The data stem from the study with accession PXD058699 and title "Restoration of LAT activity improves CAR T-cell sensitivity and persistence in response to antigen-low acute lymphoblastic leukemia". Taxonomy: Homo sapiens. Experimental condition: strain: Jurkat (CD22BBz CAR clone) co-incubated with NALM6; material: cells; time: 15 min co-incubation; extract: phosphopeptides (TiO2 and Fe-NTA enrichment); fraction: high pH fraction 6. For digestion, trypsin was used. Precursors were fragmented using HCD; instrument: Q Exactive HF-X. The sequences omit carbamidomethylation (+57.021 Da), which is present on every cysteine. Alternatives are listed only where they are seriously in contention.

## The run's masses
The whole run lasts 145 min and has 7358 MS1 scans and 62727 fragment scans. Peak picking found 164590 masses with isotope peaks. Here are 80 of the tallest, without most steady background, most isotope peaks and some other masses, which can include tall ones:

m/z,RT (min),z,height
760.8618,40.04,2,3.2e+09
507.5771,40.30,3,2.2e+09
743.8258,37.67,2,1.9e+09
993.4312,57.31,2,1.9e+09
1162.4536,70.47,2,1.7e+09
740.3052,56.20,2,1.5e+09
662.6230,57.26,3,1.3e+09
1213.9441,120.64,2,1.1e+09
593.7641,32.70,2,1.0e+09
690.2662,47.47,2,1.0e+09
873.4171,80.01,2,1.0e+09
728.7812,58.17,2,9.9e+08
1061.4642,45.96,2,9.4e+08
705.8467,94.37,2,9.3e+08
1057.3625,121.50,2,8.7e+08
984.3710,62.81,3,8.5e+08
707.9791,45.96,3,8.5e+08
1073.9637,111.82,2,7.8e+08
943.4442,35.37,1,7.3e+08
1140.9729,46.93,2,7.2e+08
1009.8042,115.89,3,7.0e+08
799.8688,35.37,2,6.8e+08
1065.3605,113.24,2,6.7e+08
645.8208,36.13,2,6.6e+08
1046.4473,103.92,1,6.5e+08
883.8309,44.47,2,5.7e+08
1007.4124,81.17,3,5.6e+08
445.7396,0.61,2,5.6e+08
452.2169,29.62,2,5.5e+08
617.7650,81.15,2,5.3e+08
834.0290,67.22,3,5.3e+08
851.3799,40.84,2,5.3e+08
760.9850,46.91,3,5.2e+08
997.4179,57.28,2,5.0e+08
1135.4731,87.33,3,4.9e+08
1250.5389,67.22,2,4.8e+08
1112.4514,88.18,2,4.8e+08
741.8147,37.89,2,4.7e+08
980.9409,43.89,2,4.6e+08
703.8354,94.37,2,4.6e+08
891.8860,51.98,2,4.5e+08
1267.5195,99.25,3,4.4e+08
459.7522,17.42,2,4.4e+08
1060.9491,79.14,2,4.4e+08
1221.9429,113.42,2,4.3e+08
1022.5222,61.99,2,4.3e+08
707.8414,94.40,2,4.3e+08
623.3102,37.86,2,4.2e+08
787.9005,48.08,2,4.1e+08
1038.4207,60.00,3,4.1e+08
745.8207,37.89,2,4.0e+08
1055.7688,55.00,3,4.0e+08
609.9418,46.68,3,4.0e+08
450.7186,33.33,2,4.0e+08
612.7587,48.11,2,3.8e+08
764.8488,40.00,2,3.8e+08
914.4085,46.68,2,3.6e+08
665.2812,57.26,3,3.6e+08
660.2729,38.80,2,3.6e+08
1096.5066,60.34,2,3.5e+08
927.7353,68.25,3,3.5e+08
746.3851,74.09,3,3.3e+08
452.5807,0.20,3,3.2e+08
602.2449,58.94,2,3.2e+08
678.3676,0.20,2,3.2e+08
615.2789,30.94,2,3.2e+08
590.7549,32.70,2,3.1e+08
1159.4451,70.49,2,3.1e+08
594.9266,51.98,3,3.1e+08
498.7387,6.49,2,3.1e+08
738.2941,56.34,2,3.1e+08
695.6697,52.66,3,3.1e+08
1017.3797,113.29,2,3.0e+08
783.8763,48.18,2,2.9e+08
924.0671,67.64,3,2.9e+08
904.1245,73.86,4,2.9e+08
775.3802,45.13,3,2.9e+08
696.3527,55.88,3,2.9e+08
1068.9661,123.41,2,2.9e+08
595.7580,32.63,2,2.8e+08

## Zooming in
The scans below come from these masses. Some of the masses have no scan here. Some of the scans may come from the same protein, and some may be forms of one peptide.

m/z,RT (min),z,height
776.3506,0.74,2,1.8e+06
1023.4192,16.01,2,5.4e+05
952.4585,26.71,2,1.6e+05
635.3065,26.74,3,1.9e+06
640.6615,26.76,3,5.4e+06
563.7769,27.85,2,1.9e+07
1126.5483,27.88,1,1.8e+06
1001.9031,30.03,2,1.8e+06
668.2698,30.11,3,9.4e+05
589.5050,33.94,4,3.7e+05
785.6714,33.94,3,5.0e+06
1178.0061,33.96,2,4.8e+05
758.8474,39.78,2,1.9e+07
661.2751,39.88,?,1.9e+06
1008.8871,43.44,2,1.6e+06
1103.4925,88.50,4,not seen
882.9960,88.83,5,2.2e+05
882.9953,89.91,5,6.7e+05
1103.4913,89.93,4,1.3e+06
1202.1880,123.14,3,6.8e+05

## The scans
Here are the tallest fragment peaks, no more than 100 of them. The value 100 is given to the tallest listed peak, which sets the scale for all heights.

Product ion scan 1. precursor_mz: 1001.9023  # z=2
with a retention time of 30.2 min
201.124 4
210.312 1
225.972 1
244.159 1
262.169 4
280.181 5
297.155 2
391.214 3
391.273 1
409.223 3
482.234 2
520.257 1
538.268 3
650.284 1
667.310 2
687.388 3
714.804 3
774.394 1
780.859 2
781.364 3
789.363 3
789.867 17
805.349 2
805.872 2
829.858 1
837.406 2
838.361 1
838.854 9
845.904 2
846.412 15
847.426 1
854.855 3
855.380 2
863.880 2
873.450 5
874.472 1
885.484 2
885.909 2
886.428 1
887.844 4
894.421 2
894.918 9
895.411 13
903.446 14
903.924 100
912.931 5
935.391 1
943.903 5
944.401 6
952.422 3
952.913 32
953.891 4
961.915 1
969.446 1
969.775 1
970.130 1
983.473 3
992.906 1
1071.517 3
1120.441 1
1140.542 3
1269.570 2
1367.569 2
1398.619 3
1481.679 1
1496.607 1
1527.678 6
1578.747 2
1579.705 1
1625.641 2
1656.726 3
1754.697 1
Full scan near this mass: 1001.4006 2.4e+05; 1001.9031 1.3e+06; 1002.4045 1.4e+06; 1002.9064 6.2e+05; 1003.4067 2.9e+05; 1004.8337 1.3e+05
Likeliest peptide: DLPAQR[+6.0201]GEES[+79.9663]S[+79.9663]EEEEK[+4.0251]
Confidence in the match: secure
Close rivals: none
Source protein: HIRA-interacting protein 3 (HIRIP3, Q9BW71)
Identified fragments: 201.124: a2; 262.169: y2-H2O; 280.181: y2; 297.155: int. PAQ; 391.214: y3-H2O; 409.223: y3; 520.257: y4-H2O; 538.268: y4; 650.284: y5-NH3; 667.310: y5; 687.388: b6; 838.854: y14-H3PO4 2+; 873.450: b8; 887.844: y14 2+; 935.391: y15-H2O 2+; 952.913: prec-H3PO4 2+; 1071.517: b10-H3PO4; 1367.569: b12-H3PO4; 1496.607: b13-H3PO4; 1625.641: b14-H3PO4; 1754.697: b15-H3PO4

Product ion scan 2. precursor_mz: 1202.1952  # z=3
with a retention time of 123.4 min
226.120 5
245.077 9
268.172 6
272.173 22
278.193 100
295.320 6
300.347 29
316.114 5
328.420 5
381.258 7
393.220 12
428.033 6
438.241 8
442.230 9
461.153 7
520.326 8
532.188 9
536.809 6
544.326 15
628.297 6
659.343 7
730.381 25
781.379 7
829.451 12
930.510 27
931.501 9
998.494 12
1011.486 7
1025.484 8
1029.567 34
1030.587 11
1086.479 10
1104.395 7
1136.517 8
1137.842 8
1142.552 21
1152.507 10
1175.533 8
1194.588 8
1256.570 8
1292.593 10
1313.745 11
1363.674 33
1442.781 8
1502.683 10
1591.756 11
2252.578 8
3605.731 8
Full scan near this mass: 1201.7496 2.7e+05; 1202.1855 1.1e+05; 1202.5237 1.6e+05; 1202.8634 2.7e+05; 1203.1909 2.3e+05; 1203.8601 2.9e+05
Likeliest peptide: TDEDAVLMDGMTESDTAS[+79.9663]VNENGLVTVADYISR[+6.0201]
Confidence in the match: outside chance
Close rivals: TDEDAVLMDGMTES[+79.9663]DTASVNENGLVTVADYISR[+6.0201], outside chance; TDEDAVLMDGMT[+79.9663]ESDTASVNENGLVTVADYISR[+6.0201], outside chance; TDEDAVLMDGMTESDT[+79.9663]ASVNENGLVTVADYISR[+6.0201], outside chance
Source protein: RNA-binding protein FXR1 (FXR1, P51114)
Identified fragments under the best match: 268.172: y2; 316.114: int. EDA; 381.258: y3; 461.153: b4; 532.188: b5; 544.326: y4; 659.343: y5; 730.381: y6; 829.451: y7; 930.510: y8; 1029.567: y9; 1442.781: y13

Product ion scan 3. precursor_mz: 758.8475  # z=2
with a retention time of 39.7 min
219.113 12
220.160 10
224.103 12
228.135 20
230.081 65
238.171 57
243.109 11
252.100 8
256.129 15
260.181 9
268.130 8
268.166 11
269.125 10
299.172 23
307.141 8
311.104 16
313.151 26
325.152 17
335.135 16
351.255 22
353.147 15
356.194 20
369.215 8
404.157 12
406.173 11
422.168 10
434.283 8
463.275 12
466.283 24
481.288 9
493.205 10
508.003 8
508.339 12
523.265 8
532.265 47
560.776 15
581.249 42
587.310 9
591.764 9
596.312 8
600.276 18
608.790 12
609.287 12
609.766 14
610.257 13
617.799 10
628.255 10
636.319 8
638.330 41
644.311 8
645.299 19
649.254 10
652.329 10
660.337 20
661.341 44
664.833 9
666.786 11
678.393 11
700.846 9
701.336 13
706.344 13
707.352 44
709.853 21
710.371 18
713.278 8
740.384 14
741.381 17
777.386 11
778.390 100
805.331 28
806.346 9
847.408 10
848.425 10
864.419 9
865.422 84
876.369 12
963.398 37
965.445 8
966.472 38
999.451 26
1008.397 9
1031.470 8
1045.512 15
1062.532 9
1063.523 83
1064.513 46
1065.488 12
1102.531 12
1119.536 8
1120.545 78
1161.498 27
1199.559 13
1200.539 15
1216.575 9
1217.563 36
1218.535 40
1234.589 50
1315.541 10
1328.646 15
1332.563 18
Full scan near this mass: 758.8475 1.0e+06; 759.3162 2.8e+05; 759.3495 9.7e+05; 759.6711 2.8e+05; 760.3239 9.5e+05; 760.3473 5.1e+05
Likeliest peptide: AINGPTSAS[+79.9663]GDDISK[+4.0251]
Confidence in the match: secure
Close rivals: none
Source protein: RNA-binding protein FXR1 (FXR1, P51114)
Identified fragments: 220.160: y2-H2O; 228.135: int. IN; 238.171: y2; 256.129: int. GPT; 269.125: int. NGP; 299.172: b3; 351.255: y3; 356.194: b4; 466.283: y4; 532.265: y11-H3PO4 2+; 560.776: y12-H3PO4 2+; 581.249: y11 2+; 609.766: y12 2+; 617.799: y13-H3PO4 2+; 638.330: y6; 666.786: y13 2+; 707.352: y7-H3PO4; 709.853: prec-H3PO4 2+; 778.390: y8-H3PO4; 805.331: y7; 865.422: y9-H3PO4; 876.369: y8; 963.398: y9; 966.472: y10-H3PO4; 1063.523: y11-H3PO4; 1120.545: y12-H3PO4; 1161.498: y11; 1234.589: y13-H3PO4; 1315.541: y13-NH3; 1332.563: y13

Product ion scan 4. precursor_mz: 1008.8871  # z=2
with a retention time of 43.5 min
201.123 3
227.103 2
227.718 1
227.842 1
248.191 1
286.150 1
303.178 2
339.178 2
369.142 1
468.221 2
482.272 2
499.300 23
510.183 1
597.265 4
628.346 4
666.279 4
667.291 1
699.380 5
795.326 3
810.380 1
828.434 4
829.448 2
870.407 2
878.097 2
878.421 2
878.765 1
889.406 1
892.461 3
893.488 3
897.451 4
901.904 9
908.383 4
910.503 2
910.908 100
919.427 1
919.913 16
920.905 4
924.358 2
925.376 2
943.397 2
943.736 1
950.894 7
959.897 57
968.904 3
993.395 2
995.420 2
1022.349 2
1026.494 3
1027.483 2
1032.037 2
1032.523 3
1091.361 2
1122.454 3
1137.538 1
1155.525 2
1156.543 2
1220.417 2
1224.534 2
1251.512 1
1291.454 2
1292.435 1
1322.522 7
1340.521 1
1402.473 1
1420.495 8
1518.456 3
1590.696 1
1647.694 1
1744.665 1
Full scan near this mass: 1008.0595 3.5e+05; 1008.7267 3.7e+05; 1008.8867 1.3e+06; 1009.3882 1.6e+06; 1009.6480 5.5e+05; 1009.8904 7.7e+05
Likeliest peptide: [-17.0265]-QAREES[+79.9663]EES[+79.9663]EAEPVQR
Confidence in the match: secure
Close rivals: none
Source protein: HIRA-interacting protein 3 (HIRIP3, Q9BW71)
Identified fragments: 227.103: int. EP; 286.150: y2-NH3; 303.178: y2; 339.178: b3; 468.221: b4; 482.272: y4-NH3; 499.300: y4; 597.265: b5; 628.346: y5; 666.279: b6-H3PO4; 699.380: y6; 795.326: b7-H3PO4; 897.451: y8-H3PO4; 959.897: prec-H3PO4 2+; 995.420: y8; 1022.349: b8; 1026.494: y9-H3PO4; 1091.361: b9-H3PO4; 1155.525: y10-H3PO4; 1220.417: b10-H3PO4; 1291.454: b11-H3PO4; 1322.522: y11-H3PO4; 1420.495: y11; 1744.665: b15-H3PO4

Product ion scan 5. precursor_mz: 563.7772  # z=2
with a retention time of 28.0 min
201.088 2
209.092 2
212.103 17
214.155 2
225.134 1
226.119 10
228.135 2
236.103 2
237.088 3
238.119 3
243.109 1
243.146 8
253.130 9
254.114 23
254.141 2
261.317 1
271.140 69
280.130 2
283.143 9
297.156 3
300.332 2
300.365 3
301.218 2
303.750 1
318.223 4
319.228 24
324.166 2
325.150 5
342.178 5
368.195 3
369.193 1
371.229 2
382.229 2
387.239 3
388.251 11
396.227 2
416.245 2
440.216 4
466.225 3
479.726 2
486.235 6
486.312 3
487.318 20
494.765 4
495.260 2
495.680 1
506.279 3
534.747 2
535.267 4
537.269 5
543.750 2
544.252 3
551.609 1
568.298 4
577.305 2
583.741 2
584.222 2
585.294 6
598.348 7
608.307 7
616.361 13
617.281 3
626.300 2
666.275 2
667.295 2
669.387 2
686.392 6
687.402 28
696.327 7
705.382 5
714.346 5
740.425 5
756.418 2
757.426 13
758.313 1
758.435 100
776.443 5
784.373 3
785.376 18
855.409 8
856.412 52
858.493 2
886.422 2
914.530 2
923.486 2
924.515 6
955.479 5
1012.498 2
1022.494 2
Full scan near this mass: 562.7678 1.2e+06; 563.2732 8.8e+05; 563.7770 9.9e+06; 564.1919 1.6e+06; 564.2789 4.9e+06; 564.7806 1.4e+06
Likeliest peptide: NGVAAEVS[+79.9663]PAK[+4.0251]
Confidence in the match: secure
Close rivals: none
Source protein: HIRA-interacting protein 3 (HIRIP3, Q9BW71)
Identified fragments: 201.088: int. AE; 228.135: int. GVA; 243.146: a3; 253.130: b3-H2O; 254.114: b3-NH3; 271.140: b3; 301.218: y3-H2O; 319.228: y3; 324.166: b4-H2O; 325.150: b4-NH3; 342.178: b4; 388.251: y4-H3PO4; 487.318: y5-H3PO4; 585.294: y5; 616.361: y6-H3PO4; 687.402: y7-H3PO4; 696.327: y6-H2O; 758.435: y8-H3PO4; 785.376: y7; 856.412: y8; 914.530: y10-H3PO4; 955.479: y9; 1012.498: y10

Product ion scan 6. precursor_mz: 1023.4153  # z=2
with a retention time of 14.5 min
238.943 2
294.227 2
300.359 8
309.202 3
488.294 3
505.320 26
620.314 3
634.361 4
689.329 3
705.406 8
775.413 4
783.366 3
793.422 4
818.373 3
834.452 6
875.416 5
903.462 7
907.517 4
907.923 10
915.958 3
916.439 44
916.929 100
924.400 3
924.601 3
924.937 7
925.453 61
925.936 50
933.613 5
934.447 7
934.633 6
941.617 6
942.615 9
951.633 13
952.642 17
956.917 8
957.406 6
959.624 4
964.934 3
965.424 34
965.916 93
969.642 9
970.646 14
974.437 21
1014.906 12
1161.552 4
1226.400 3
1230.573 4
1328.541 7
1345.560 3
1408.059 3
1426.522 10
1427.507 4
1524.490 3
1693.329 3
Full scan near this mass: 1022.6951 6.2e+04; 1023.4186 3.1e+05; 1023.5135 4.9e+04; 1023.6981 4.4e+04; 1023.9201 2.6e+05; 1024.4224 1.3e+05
Likeliest peptide: QAR[+6.0201]EES[+79.9663]EES[+79.9663]EAEPVQR[+6.0201]
Confidence in the match: secure
Close rivals: none
Source protein: HIRA-interacting protein 3 (HIRIP3, Q9BW71)
Identified fragments: 309.202: y2; 488.294: y4-NH3; 505.320: y4; 620.314: b5; 634.361: y5; 689.329: b6-H3PO4; 705.406: y6; 818.373: b7-H3PO4; 834.452: y7; 903.462: y8-H3PO4; 974.437: prec-H3PO4 2+; 1014.906: prec-NH3 2+; 1161.552: y10-H3PO4; 1328.541: y11-H3PO4; 1426.522: y11; 1524.490: b12-NH3

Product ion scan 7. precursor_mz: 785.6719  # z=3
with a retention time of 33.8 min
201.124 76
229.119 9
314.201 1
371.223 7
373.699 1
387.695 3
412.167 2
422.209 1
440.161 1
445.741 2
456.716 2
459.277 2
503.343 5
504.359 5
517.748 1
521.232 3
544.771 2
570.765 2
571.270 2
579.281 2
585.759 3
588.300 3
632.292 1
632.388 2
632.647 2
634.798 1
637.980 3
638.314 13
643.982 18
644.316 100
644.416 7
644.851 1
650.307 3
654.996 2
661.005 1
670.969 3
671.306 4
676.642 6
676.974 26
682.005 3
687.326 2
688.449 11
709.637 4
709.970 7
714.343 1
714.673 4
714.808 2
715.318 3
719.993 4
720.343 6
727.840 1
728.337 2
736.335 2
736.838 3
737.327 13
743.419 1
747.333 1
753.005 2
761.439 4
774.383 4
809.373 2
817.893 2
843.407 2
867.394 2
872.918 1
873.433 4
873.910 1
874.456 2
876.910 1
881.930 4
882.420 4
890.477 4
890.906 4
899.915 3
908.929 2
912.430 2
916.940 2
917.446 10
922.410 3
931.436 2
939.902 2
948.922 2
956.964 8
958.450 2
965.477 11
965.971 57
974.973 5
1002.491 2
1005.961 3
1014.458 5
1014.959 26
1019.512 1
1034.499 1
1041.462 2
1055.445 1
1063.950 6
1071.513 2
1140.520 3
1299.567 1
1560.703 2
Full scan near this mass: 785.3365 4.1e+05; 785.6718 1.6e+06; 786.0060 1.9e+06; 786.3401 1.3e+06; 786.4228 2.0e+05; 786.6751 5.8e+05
Relative to scan 1, the neutral mass is about 352.20 Da heavier. Moved by the same mass, divided by the ion's charge: scan 1's y2 to 632.388 (y5 here), y3 to 761.439 (y6 here), y4 to 890.477 (y7 here), y5 to 1019.512 (y8 here), y14 2+ to 1063.950 (y17 2+ here).
Likeliest peptide: DLPAQR[+6.0201]GEES[+79.9663]S[+79.9663]EEEEK[+4.0251]GYK[+4.0251]
Confidence in the match: secure
Close rivals: none
Source protein: HIRA-interacting protein 3 (HIRIP3, Q9BW71)
Identified fragments: 201.124: a2; 229.119: b2; 314.201: y2; 371.223: y3; 445.741: y7 2+; 459.277: int. PAQR[+6.0201]; 503.343: y4; 544.771: y9-H3PO4 2+; 632.388: y5; 709.637: y17 3+; 709.970: y17 3+ isotope; 743.419: y6-H2O; 747.333: y18 3+; 753.005: prec-H3PO4 3+; 761.439: y6; 873.433: y7-NH3; 890.477: y7; 1002.491: b9; 1014.959: y17-H3PO4 2+; 1019.512: y8; 1055.445: y17-NH3 2+; 1063.950: y17 2+; 1071.513: b10-H3PO4

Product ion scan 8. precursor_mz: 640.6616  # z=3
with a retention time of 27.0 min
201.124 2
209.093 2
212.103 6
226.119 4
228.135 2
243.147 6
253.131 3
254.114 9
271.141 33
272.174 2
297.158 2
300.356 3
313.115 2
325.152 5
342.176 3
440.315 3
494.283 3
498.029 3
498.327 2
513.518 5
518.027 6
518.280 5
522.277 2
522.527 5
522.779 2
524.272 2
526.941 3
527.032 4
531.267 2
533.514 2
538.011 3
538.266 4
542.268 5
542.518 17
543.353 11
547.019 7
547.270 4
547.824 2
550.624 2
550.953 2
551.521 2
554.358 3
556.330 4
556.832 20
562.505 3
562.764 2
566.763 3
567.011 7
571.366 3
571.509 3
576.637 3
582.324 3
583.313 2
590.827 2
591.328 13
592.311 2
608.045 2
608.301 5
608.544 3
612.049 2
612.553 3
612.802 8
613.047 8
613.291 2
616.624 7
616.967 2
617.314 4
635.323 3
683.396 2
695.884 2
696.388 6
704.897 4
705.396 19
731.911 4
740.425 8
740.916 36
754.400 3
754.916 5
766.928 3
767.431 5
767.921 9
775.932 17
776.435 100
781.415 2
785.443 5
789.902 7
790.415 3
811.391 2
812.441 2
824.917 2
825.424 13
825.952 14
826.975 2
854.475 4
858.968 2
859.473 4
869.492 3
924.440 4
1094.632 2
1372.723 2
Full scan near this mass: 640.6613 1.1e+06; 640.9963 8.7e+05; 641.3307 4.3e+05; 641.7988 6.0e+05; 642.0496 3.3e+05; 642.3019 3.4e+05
Likeliest peptide: NGVAAEVS[+79.9663]PAK[+4.0251]EENPR[+6.0201]R[+6.0201]
Confidence in the match: secure
Close rivals: none
Source protein: HIRA-interacting protein 3 (HIRIP3, Q9BW71)
Identified fragments: 212.103: int. NP; 228.135: int. GVA; 243.147: a3; 253.131: b3-H2O; 254.114: b3-NH3; 271.141: b3; 325.152: b4-NH3; 342.176: b4; 440.315: y3; 547.824: y9-H2O 2+; 554.358: y4; 556.832: y9 2+; 683.396: y5; 705.396: y12-H3PO4 2+; 740.916: y13-H3PO4 2+; 776.435: y14-H3PO4 2+; 789.902: y13 2+; 812.441: y6; 825.424: y14 2+; 854.475: y16-H3PO4 2+

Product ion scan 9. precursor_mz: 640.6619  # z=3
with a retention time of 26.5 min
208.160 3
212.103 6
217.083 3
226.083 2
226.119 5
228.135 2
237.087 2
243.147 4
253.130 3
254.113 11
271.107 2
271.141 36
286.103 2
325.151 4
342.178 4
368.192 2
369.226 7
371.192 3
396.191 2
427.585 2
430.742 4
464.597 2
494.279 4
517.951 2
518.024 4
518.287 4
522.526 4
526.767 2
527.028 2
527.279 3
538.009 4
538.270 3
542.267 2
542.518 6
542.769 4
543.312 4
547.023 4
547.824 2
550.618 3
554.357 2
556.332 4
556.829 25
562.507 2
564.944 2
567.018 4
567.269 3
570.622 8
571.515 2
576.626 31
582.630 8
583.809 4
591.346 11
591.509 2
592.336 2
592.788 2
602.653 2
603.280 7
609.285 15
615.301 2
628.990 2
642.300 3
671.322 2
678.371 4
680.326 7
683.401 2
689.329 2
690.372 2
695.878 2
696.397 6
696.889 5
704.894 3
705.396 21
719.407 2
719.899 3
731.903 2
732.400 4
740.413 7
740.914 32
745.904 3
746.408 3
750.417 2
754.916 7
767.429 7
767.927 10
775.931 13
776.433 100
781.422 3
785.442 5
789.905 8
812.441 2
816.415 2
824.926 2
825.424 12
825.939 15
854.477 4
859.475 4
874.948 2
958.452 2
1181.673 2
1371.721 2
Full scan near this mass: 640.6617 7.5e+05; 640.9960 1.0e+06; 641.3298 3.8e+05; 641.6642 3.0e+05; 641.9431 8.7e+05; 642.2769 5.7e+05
The same precursor as scan 8 and at about the same time. Recurring here: that scan's b3, b4, y4, y5, y6, y9 2+, y13 2+ and y14 2+.
Likeliest peptide: NGVAAEVS[+79.9663]PAK[+4.0251]EENPR[+6.0201]R[+6.0201]
Confidence in the match: secure
Close rivals: none
Source protein: HIRA-interacting protein 3 (HIRIP3, Q9BW71)
Identified fragments: 212.103: int. NP; 228.135: int. GVA; 243.147: a3; 253.130: b3-H2O; 254.113: b3-NH3; 271.141: b3; 325.151: b4-NH3; 342.178: b4; 371.192: int. VAAE; 396.191: b5-NH3; 547.824: y9-H2O 2+; 550.618: y14 3+; 554.357: y4; 556.829: y9 2+; 591.346: y10-H3PO4 2+; 683.401: y5; 705.396: y12-H3PO4 2+; 740.914: y13-H3PO4 2+; 776.433: y14-H3PO4 2+; 789.905: y13 2+; 812.441: y6; 816.415: y14-H2O 2+; 825.424: y14 2+; 854.477: y16-H3PO4 2+; 1181.673: y10-H3PO4

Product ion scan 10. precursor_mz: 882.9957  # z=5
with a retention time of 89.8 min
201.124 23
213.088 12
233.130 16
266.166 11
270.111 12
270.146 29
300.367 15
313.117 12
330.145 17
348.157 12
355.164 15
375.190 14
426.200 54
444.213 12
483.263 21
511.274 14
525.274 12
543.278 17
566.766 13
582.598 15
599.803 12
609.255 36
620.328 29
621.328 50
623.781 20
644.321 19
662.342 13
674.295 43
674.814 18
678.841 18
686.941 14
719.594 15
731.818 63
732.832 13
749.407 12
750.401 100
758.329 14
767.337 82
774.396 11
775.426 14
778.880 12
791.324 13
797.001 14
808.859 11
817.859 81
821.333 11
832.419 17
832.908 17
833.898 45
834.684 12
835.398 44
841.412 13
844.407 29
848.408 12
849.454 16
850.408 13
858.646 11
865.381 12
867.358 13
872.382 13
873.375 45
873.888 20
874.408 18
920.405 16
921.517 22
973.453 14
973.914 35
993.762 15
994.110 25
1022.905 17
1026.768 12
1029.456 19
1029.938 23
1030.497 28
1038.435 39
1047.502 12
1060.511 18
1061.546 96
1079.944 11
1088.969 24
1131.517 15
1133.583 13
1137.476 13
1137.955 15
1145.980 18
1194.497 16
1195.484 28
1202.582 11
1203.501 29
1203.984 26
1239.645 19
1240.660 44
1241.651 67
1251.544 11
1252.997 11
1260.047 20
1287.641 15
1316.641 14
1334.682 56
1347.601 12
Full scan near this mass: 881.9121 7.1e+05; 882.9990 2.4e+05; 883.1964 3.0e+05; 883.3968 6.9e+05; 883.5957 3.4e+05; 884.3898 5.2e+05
Likeliest peptide: SSISSVLK[+4.0251]DPDSNPYSLLDNTES[+79.9663]DQTADTDASESHHSTNR[+6.0201]
Confidence in the match: probable
Close rivals: none
Source protein: RNA-binding protein FXR1 (FXR1, P51114)
Identified fragments: 201.124: int. SI; 213.088: int. DP; 233.130: y4-H2O 2+; 270.146: b3-H2O; 330.145: int. PYS-H2O; 348.157: int. PYS; 375.190: b4; 444.213: b5-H2O; 483.263: y4; 543.278: b6-H2O; 620.328: y5; 623.781: y11 2+; 674.295: y12 2+; 731.818: y13 2+; 758.329: y14-H2O 2+; 767.337: y14 2+; 808.859: y15-H2O 2+; 817.859: y15 2+; 832.419: b16-H2O 2+; 832.908: b16-NH3 2+; 841.412: b16 2+; 844.407: y7; 873.375: y16-NH3 2+; 921.517: b9; 973.453: y8; 973.914: y18-H3PO4 2+; 1022.905: y18 2+; 1038.435: y19-H3PO4 2+; 1060.511: b20-NH3 2+; 1088.969: y20-H3PO4 2+; 1131.517: y10; 1133.583: b11; 1137.955: y20 2+; 1145.980: y21-H3PO4 2+; 1203.501: y22-H3PO4 2+; 1260.047: y23-H3PO4 2+; 1316.641: b13-H2O; 1334.682: b13; 1347.601: y12

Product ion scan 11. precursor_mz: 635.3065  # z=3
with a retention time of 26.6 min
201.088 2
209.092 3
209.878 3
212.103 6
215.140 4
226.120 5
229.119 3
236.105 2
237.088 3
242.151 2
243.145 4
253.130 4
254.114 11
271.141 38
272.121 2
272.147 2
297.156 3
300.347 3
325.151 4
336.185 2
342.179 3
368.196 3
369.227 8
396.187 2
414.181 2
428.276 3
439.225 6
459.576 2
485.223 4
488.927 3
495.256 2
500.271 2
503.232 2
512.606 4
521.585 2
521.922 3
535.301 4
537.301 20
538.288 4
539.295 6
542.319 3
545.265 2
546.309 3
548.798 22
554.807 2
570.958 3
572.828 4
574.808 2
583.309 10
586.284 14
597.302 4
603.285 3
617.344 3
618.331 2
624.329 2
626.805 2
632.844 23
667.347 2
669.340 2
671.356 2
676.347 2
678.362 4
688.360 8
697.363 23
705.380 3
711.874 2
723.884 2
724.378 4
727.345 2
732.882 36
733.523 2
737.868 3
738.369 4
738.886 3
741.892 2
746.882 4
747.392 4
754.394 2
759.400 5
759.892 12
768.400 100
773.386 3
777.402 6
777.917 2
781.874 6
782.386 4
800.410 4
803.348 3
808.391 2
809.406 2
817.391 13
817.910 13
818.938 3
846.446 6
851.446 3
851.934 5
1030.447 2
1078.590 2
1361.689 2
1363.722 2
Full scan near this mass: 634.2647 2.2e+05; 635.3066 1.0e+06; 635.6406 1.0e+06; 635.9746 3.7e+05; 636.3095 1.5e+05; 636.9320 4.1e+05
Against scan 8, the neutral mass is about 16.07 Da lighter. The peaks in common include that scan's b3 and b4. Shifted by that mass, divided by the ion's charge: scan 8's y9 2+ to 548.798, y13 2+ to 781.874, y14 2+ to 817.391.
Likeliest peptide: NGVAAEVS[+79.9663]PAKEENPRR
Confidence in the match: secure
Close rivals: none
Source protein: HIRA-interacting protein 3 (HIRIP3, Q9BW71)
Identified fragments: 201.088: int. AE; 212.103: int. NP; 229.119: int. EV; 242.151: int. VAA; 243.145: a3; 253.130: b3-H2O; 254.114: b3-NH3; 271.141: b3; 325.151: b4-NH3; 336.185: y5 2+; 342.179: b4; 396.187: b5-NH3; 428.276: y3; 500.271: y8 2+; 542.319: y4; 545.265: y14 3+; 548.798: y9 2+; 583.309: y10-H3PO4 2+; 632.844: y11-H3PO4 2+; 671.356: y5; 697.363: y12-H3PO4 2+; 732.882: y13-H3PO4 2+; 738.369: b15-H3PO4 2+; 768.400: y14-H3PO4 2+; 781.874: y13 2+; 782.386: y6-H2O; 800.410: y6; 808.391: y14-H2O 2+; 817.391: y14 2+; 846.446: y16-H3PO4 2+; 1078.590: y9-H2O

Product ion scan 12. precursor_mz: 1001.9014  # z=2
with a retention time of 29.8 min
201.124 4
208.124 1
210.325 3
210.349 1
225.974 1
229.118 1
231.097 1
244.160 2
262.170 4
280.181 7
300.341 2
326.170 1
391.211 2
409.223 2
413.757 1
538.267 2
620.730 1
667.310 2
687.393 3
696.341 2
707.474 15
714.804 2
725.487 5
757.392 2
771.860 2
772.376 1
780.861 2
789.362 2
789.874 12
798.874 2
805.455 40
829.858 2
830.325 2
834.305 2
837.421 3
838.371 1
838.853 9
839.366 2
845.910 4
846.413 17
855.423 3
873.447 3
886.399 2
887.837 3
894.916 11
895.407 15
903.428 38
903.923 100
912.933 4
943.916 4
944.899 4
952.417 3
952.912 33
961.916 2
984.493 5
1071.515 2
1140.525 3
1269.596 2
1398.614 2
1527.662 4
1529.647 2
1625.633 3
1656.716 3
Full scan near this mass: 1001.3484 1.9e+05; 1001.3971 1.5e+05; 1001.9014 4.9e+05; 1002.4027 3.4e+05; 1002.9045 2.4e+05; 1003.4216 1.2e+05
Same precursor as scan 1 and at about the same time. Recurring here: that scan's b6, b8, y2, y3, y4, y5 and y14 2+.
Likeliest peptide: DLPAQR[+6.0201]GEES[+79.9663]S[+79.9663]EEEEK[+4.0251]
Confidence in the match: secure
Close rivals: none
Source protein: HIRA-interacting protein 3 (HIRIP3, Q9BW71)
Identified fragments: 201.124: a2; 229.118: b2; 262.170: y2-H2O; 280.181: y2; 326.170: b3; 391.211: y3-H2O; 409.223: y3; 538.267: y4; 667.310: y5; 687.393: b6; 830.325: y13-H2O 2+; 834.305: y6; 838.853: y14-H3PO4 2+; 873.447: b8; 887.837: y14 2+; 895.407: y15-H3PO4 2+; 952.912: prec-H3PO4 2+; 984.493: b9-H2O; 1071.515: b10-H3PO4; 1625.633: b14-H3PO4

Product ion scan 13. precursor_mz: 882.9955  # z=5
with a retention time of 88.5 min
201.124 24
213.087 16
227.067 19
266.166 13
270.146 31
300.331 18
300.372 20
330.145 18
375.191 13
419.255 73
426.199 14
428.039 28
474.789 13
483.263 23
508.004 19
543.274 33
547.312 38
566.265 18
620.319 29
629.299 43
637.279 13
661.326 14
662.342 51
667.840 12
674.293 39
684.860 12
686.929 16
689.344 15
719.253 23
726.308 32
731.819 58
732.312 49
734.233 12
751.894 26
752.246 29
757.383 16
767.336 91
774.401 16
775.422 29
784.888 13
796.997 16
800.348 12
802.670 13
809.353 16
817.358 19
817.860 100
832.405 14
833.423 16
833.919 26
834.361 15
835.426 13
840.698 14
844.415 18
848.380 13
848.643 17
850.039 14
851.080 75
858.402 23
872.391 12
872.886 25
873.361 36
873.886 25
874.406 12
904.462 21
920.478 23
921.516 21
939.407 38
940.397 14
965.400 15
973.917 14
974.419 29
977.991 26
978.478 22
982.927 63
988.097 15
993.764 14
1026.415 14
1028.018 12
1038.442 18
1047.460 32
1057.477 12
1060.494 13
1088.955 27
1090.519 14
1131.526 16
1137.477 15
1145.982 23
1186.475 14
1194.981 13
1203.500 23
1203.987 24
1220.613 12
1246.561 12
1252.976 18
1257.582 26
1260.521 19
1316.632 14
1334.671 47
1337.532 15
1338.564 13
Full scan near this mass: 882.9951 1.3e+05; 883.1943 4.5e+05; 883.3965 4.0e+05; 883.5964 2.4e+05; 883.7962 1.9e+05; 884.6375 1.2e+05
Same precursor as scan 10. Shared peaks include that scan's y4, y5, y7, y10, y12 2+, y13 2+, y14 2+ and y15 2+.
Likeliest peptide: SSISSVLK[+4.0251]DPDSNPYSLLDNTES[+79.9663]DQTADTDASESHHSTNR[+6.0201]
Confidence in the match: probable
Close rivals: SSISSVLK[+4.0251]DPDSNPYSLLDNT[+79.9663]ESDQTADTDASESHHSTNR[+6.0201], outside chance
Source protein: RNA-binding protein FXR1 (FXR1, P51114)
Identified fragments under the best match: 270.146: b3-H2O; 375.191: b4; 483.263: y4; 543.274: b6-H2O; 566.265: y10 2+; 620.319: y5; 667.840: b13 2+; 674.293: y12 2+; 731.819: y13 2+; 757.383: y6; 767.336: y14 2+; 809.353: y15-NH3 2+; 817.860: y15 2+; 832.405: b16-H2O 2+; 844.415: y7; 872.886: y16-H2O 2+; 873.361: y16-NH3 2+; 921.516: b9; 939.407: y17 2+; 973.917: y18-H3PO4 2+; 974.419: y18-H3PO4 2+ isotope; 1026.415: y27 3+; 1038.442: y19-H3PO4 2+; 1060.494: y9; 1088.955: y20-H3PO4 2+; 1131.526: y10; 1145.982: y21-H3PO4 2+; 1186.475: y21-NH3 2+; 1194.981: y21 2+; 1203.500: y22-H3PO4 2+; 1220.613: b12; 1246.561: y11; 1334.671: b13

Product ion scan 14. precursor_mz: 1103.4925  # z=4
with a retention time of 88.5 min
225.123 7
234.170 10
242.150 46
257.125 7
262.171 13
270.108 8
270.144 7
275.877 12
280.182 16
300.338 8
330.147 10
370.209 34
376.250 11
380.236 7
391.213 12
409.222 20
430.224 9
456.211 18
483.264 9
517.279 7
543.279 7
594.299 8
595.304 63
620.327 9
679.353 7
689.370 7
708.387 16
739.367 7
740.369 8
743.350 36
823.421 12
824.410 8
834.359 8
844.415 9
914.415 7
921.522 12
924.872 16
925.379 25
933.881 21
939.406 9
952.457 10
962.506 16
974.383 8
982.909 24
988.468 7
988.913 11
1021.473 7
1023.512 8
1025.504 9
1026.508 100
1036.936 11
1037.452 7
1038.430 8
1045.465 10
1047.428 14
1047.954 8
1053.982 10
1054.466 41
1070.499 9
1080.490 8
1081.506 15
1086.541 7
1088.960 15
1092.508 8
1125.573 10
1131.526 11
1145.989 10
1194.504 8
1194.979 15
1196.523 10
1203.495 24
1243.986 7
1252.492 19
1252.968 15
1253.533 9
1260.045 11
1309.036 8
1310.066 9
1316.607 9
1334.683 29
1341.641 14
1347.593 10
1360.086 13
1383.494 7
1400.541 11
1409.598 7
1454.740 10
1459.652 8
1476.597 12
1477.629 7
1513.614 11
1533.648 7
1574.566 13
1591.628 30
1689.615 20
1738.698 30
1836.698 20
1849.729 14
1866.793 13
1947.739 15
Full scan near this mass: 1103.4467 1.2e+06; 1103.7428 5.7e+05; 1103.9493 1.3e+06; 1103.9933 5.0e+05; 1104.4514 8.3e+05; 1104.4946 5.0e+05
Likeliest peptide: SSISSVLK[+4.0251]DPDSNPYSLLDNT[+79.9663]ESDQTADTDASESHHSTNR[+6.0201]
Confidence in the match: uncertain
Close rivals: SSISSVLK[+4.0251]DPDSNPYSLLDNTES[+79.9663]DQTADTDASESHHSTNR[+6.0201], uncertain
Source protein: RNA-binding protein FXR1 (FXR1, P51114)
Identified fragments under the best match: 270.144: b3-H2O; 483.264: y4; 543.279: b6-H2O; 620.327: y5; 739.367: y6-H2O; 844.415: y7; 921.522: b9; 939.406: y17 2+; 982.909: y18 2+; 1038.430: y19-H2O 2+; 1047.428: y19 2+; 1088.960: y20-H3PO4 2+; 1131.526: y10; 1145.989: y21-H3PO4 2+; 1194.979: y21 2+; 1203.495: y22-H3PO4 2+; 1243.986: y22-NH3 2+; 1252.492: y22 2+; 1260.045: y23-H3PO4 2+; 1309.036: y23 2+; 1334.683: b13; 1347.593: y12; 1360.086: y25-H3PO4 2+; 1400.541: y25-NH3 2+; 1533.648: y14

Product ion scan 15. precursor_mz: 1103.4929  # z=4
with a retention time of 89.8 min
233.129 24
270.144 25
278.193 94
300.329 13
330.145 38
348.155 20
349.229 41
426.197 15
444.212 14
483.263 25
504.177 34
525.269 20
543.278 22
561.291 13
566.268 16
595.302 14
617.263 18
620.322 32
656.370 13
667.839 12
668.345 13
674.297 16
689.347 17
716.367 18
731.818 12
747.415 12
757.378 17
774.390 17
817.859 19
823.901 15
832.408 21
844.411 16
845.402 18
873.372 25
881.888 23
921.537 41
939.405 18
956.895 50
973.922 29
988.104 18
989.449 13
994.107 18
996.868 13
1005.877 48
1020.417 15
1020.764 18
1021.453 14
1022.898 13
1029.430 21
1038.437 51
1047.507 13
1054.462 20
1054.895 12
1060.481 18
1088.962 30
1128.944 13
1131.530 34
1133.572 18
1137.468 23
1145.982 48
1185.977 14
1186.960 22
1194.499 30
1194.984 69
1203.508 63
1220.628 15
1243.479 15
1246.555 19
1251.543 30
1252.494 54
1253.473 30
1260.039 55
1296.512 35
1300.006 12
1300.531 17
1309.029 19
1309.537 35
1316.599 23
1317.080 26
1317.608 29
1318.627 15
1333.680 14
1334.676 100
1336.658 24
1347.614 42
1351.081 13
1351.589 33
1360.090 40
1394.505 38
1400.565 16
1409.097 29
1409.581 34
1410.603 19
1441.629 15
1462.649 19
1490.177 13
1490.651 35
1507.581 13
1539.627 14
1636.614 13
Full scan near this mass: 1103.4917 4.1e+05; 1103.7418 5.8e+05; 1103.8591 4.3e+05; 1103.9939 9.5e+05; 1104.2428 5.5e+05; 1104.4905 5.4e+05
Same neutral mass as scan 10, in a different charge state and at about the same time. The peaks in common include scan 10's y5, y7, y10, y12, y12 2+, y13 2+, y15 2+ and y18 2+.
Likeliest peptide: SSISSVLK[+4.0251]DPDSNPYSLLDNTES[+79.9663]DQTADTDASESHHSTNR[+6.0201]
Confidence in the match: secure
Close rivals: none
Source protein: RNA-binding protein FXR1 (FXR1, P51114)
Identified fragments: 233.129: y4-H2O 2+; 270.144: b3-H2O; 330.145: int. PYS-H2O; 348.155: int. PYS; 444.212: b5-H2O; 483.263: y4; 543.278: b6-H2O; 561.291: b6; 566.268: y10 2+; 620.322: y5; 656.370: b7-H2O; 667.839: b13 2+; 668.345: b13 2+ isotope; 674.297: y12 2+; 689.347: int. PYSLLD; 716.367: b14 2+; 731.818: y13 2+; 757.378: y6; 817.859: y15 2+; 832.408: b16-H2O 2+; 844.411: y7; 873.372: y16-NH3 2+; 881.888: y16 2+; 921.537: b9; 939.405: y17 2+; 973.922: y18-H3PO4 2+; 1022.898: y18 2+; 1038.437: y19-H3PO4 2+; 1060.481: y9; 1088.962: y20-H3PO4 2+; 1128.944: y20-H2O 2+; 1131.530: y10; 1145.982: y21-H3PO4 2+; 1185.977: y21-H2O 2+; 1194.984: y21 2+; 1203.508: y22-H3PO4 2+; 1220.628: b12; 1243.479: y22-H2O 2+; 1246.555: y11; 1252.494: y22 2+; 1260.039: y23-H3PO4 2+; 1300.006: y23-H2O 2+; 1300.531: y23-NH3 2+; 1309.029: y23 2+; 1309.537: y23 2+ isotope; 1316.599: b24-NH3 2+; 1334.676: b13; 1347.614: y12; 1360.090: y25-H3PO4 2+; 1400.565: y25-NH3 2+; 1409.097: y25 2+; 1441.629: y26-H3PO4 2+; 1462.649: y13; 1490.177: y27-H3PO4 2+

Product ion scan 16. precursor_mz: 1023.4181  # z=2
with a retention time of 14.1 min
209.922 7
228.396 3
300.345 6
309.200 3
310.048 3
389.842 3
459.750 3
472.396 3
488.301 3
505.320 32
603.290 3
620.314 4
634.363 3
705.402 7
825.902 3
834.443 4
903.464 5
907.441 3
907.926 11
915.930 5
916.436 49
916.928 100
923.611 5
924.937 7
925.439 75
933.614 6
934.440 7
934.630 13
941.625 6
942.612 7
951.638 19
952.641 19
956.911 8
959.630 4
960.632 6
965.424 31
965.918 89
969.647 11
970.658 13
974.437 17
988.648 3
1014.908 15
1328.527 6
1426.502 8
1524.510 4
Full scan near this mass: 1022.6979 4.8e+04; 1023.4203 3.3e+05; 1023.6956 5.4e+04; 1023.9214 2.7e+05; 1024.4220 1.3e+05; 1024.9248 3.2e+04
Same precursor as scan 6 and at about the same time. Shared peaks include scan 6's b5, y2, y4, y5, y6 and y7.
Likeliest peptide: QAR[+6.0201]EES[+79.9663]EES[+79.9663]EAEPVQR[+6.0201]
Confidence in the match: probable
Close rivals: none
Source protein: HIRA-interacting protein 3 (HIRIP3, Q9BW71)
Identified fragments: 309.200: y2; 505.320: y4; 603.290: b5-NH3; 620.314: b5; 634.363: y5; 705.402: y6; 834.443: y7; 903.464: y8-H3PO4; 974.437: prec-H3PO4 2+; 1014.908: prec-NH3 2+

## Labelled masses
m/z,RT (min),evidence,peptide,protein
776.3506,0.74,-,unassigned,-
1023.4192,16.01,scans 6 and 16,QAR[+6.0201]EES[+79.9663]EES[+79.9663]EAEPVQR[+6.0201],HIRIP3
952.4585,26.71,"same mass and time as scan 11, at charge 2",NGVAAEVS[+79.9663]PAKEENPRR,HIRIP3
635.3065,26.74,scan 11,NGVAAEVS[+79.9663]PAKEENPRR,HIRIP3
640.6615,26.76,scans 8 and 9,NGVAAEVS[+79.9663]PAK[+4.0251]EENPR[+6.0201]R[+6.0201],HIRIP3
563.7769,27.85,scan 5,NGVAAEVS[+79.9663]PAK[+4.0251],HIRIP3
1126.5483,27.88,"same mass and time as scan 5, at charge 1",NGVAAEVS[+79.9663]PAK[+4.0251],HIRIP3
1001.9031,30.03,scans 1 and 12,DLPAQR[+6.0201]GEES[+79.9663]S[+79.9663]EEEEK[+4.0251],HIRIP3
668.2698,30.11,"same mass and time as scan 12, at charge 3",DLPAQR[+6.0201]GEES[+79.9663]S[+79.9663]EEEEK[+4.0251],HIRIP3
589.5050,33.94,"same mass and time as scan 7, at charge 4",DLPAQR[+6.0201]GEES[+79.9663]S[+79.9663]EEEEK[+4.0251]GYK[+4.0251],HIRIP3
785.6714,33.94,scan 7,DLPAQR[+6.0201]GEES[+79.9663]S[+79.9663]EEEEK[+4.0251]GYK[+4.0251],HIRIP3
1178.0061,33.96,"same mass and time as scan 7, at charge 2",DLPAQR[+6.0201]GEES[+79.9663]S[+79.9663]EEEEK[+4.0251]GYK[+4.0251],HIRIP3
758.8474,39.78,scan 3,AINGPTSAS[+79.9663]GDDISK[+4.0251],FXR1
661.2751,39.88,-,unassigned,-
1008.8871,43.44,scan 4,[-17.0265]-QAREES[+79.9663]EES[+79.9663]EAEPVQR,HIRIP3
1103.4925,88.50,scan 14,SSISSVLK[+4.0251]DPDSNPYSLLDNT[+79.9663]ESDQTADTDASESHHSTNR[+6.0201] (site uncertain),FXR1
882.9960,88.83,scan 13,SSISSVLK[+4.0251]DPDSNPYSLLDNTES[+79.9663]DQTADTDASESHHSTNR[+6.0201] (site uncertain),FXR1
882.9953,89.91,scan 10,SSISSVLK[+4.0251]DPDSNPYSLLDNTES[+79.9663]DQTADTDASESHHSTNR[+6.0201],FXR1
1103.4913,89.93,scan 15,SSISSVLK[+4.0251]DPDSNPYSLLDNTES[+79.9663]DQTADTDASESHHSTNR[+6.0201],FXR1
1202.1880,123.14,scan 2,TDEDAVLMDGMTESDTAS[+79.9663]VNENGLVTVADYISR[+6.0201] (site uncertain),FXR1

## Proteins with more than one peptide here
- Scans 1, 4, 5, 6, 7, 8, 9, 11, 12 and 16: 5 peptides of HIRA-interacting protein 3 (HIRIP3, Q9BW71). These scans cover residues 118-134, 150-168 and 191-206 of its 556 residues.
- Scans 2, 3, 10, 13, 14 and 15: 3 peptides of RNA-binding protein FXR1 (FXR1, P51114). These scans cover residues 463-502, 511-543 and 579-593 of its 621 residues.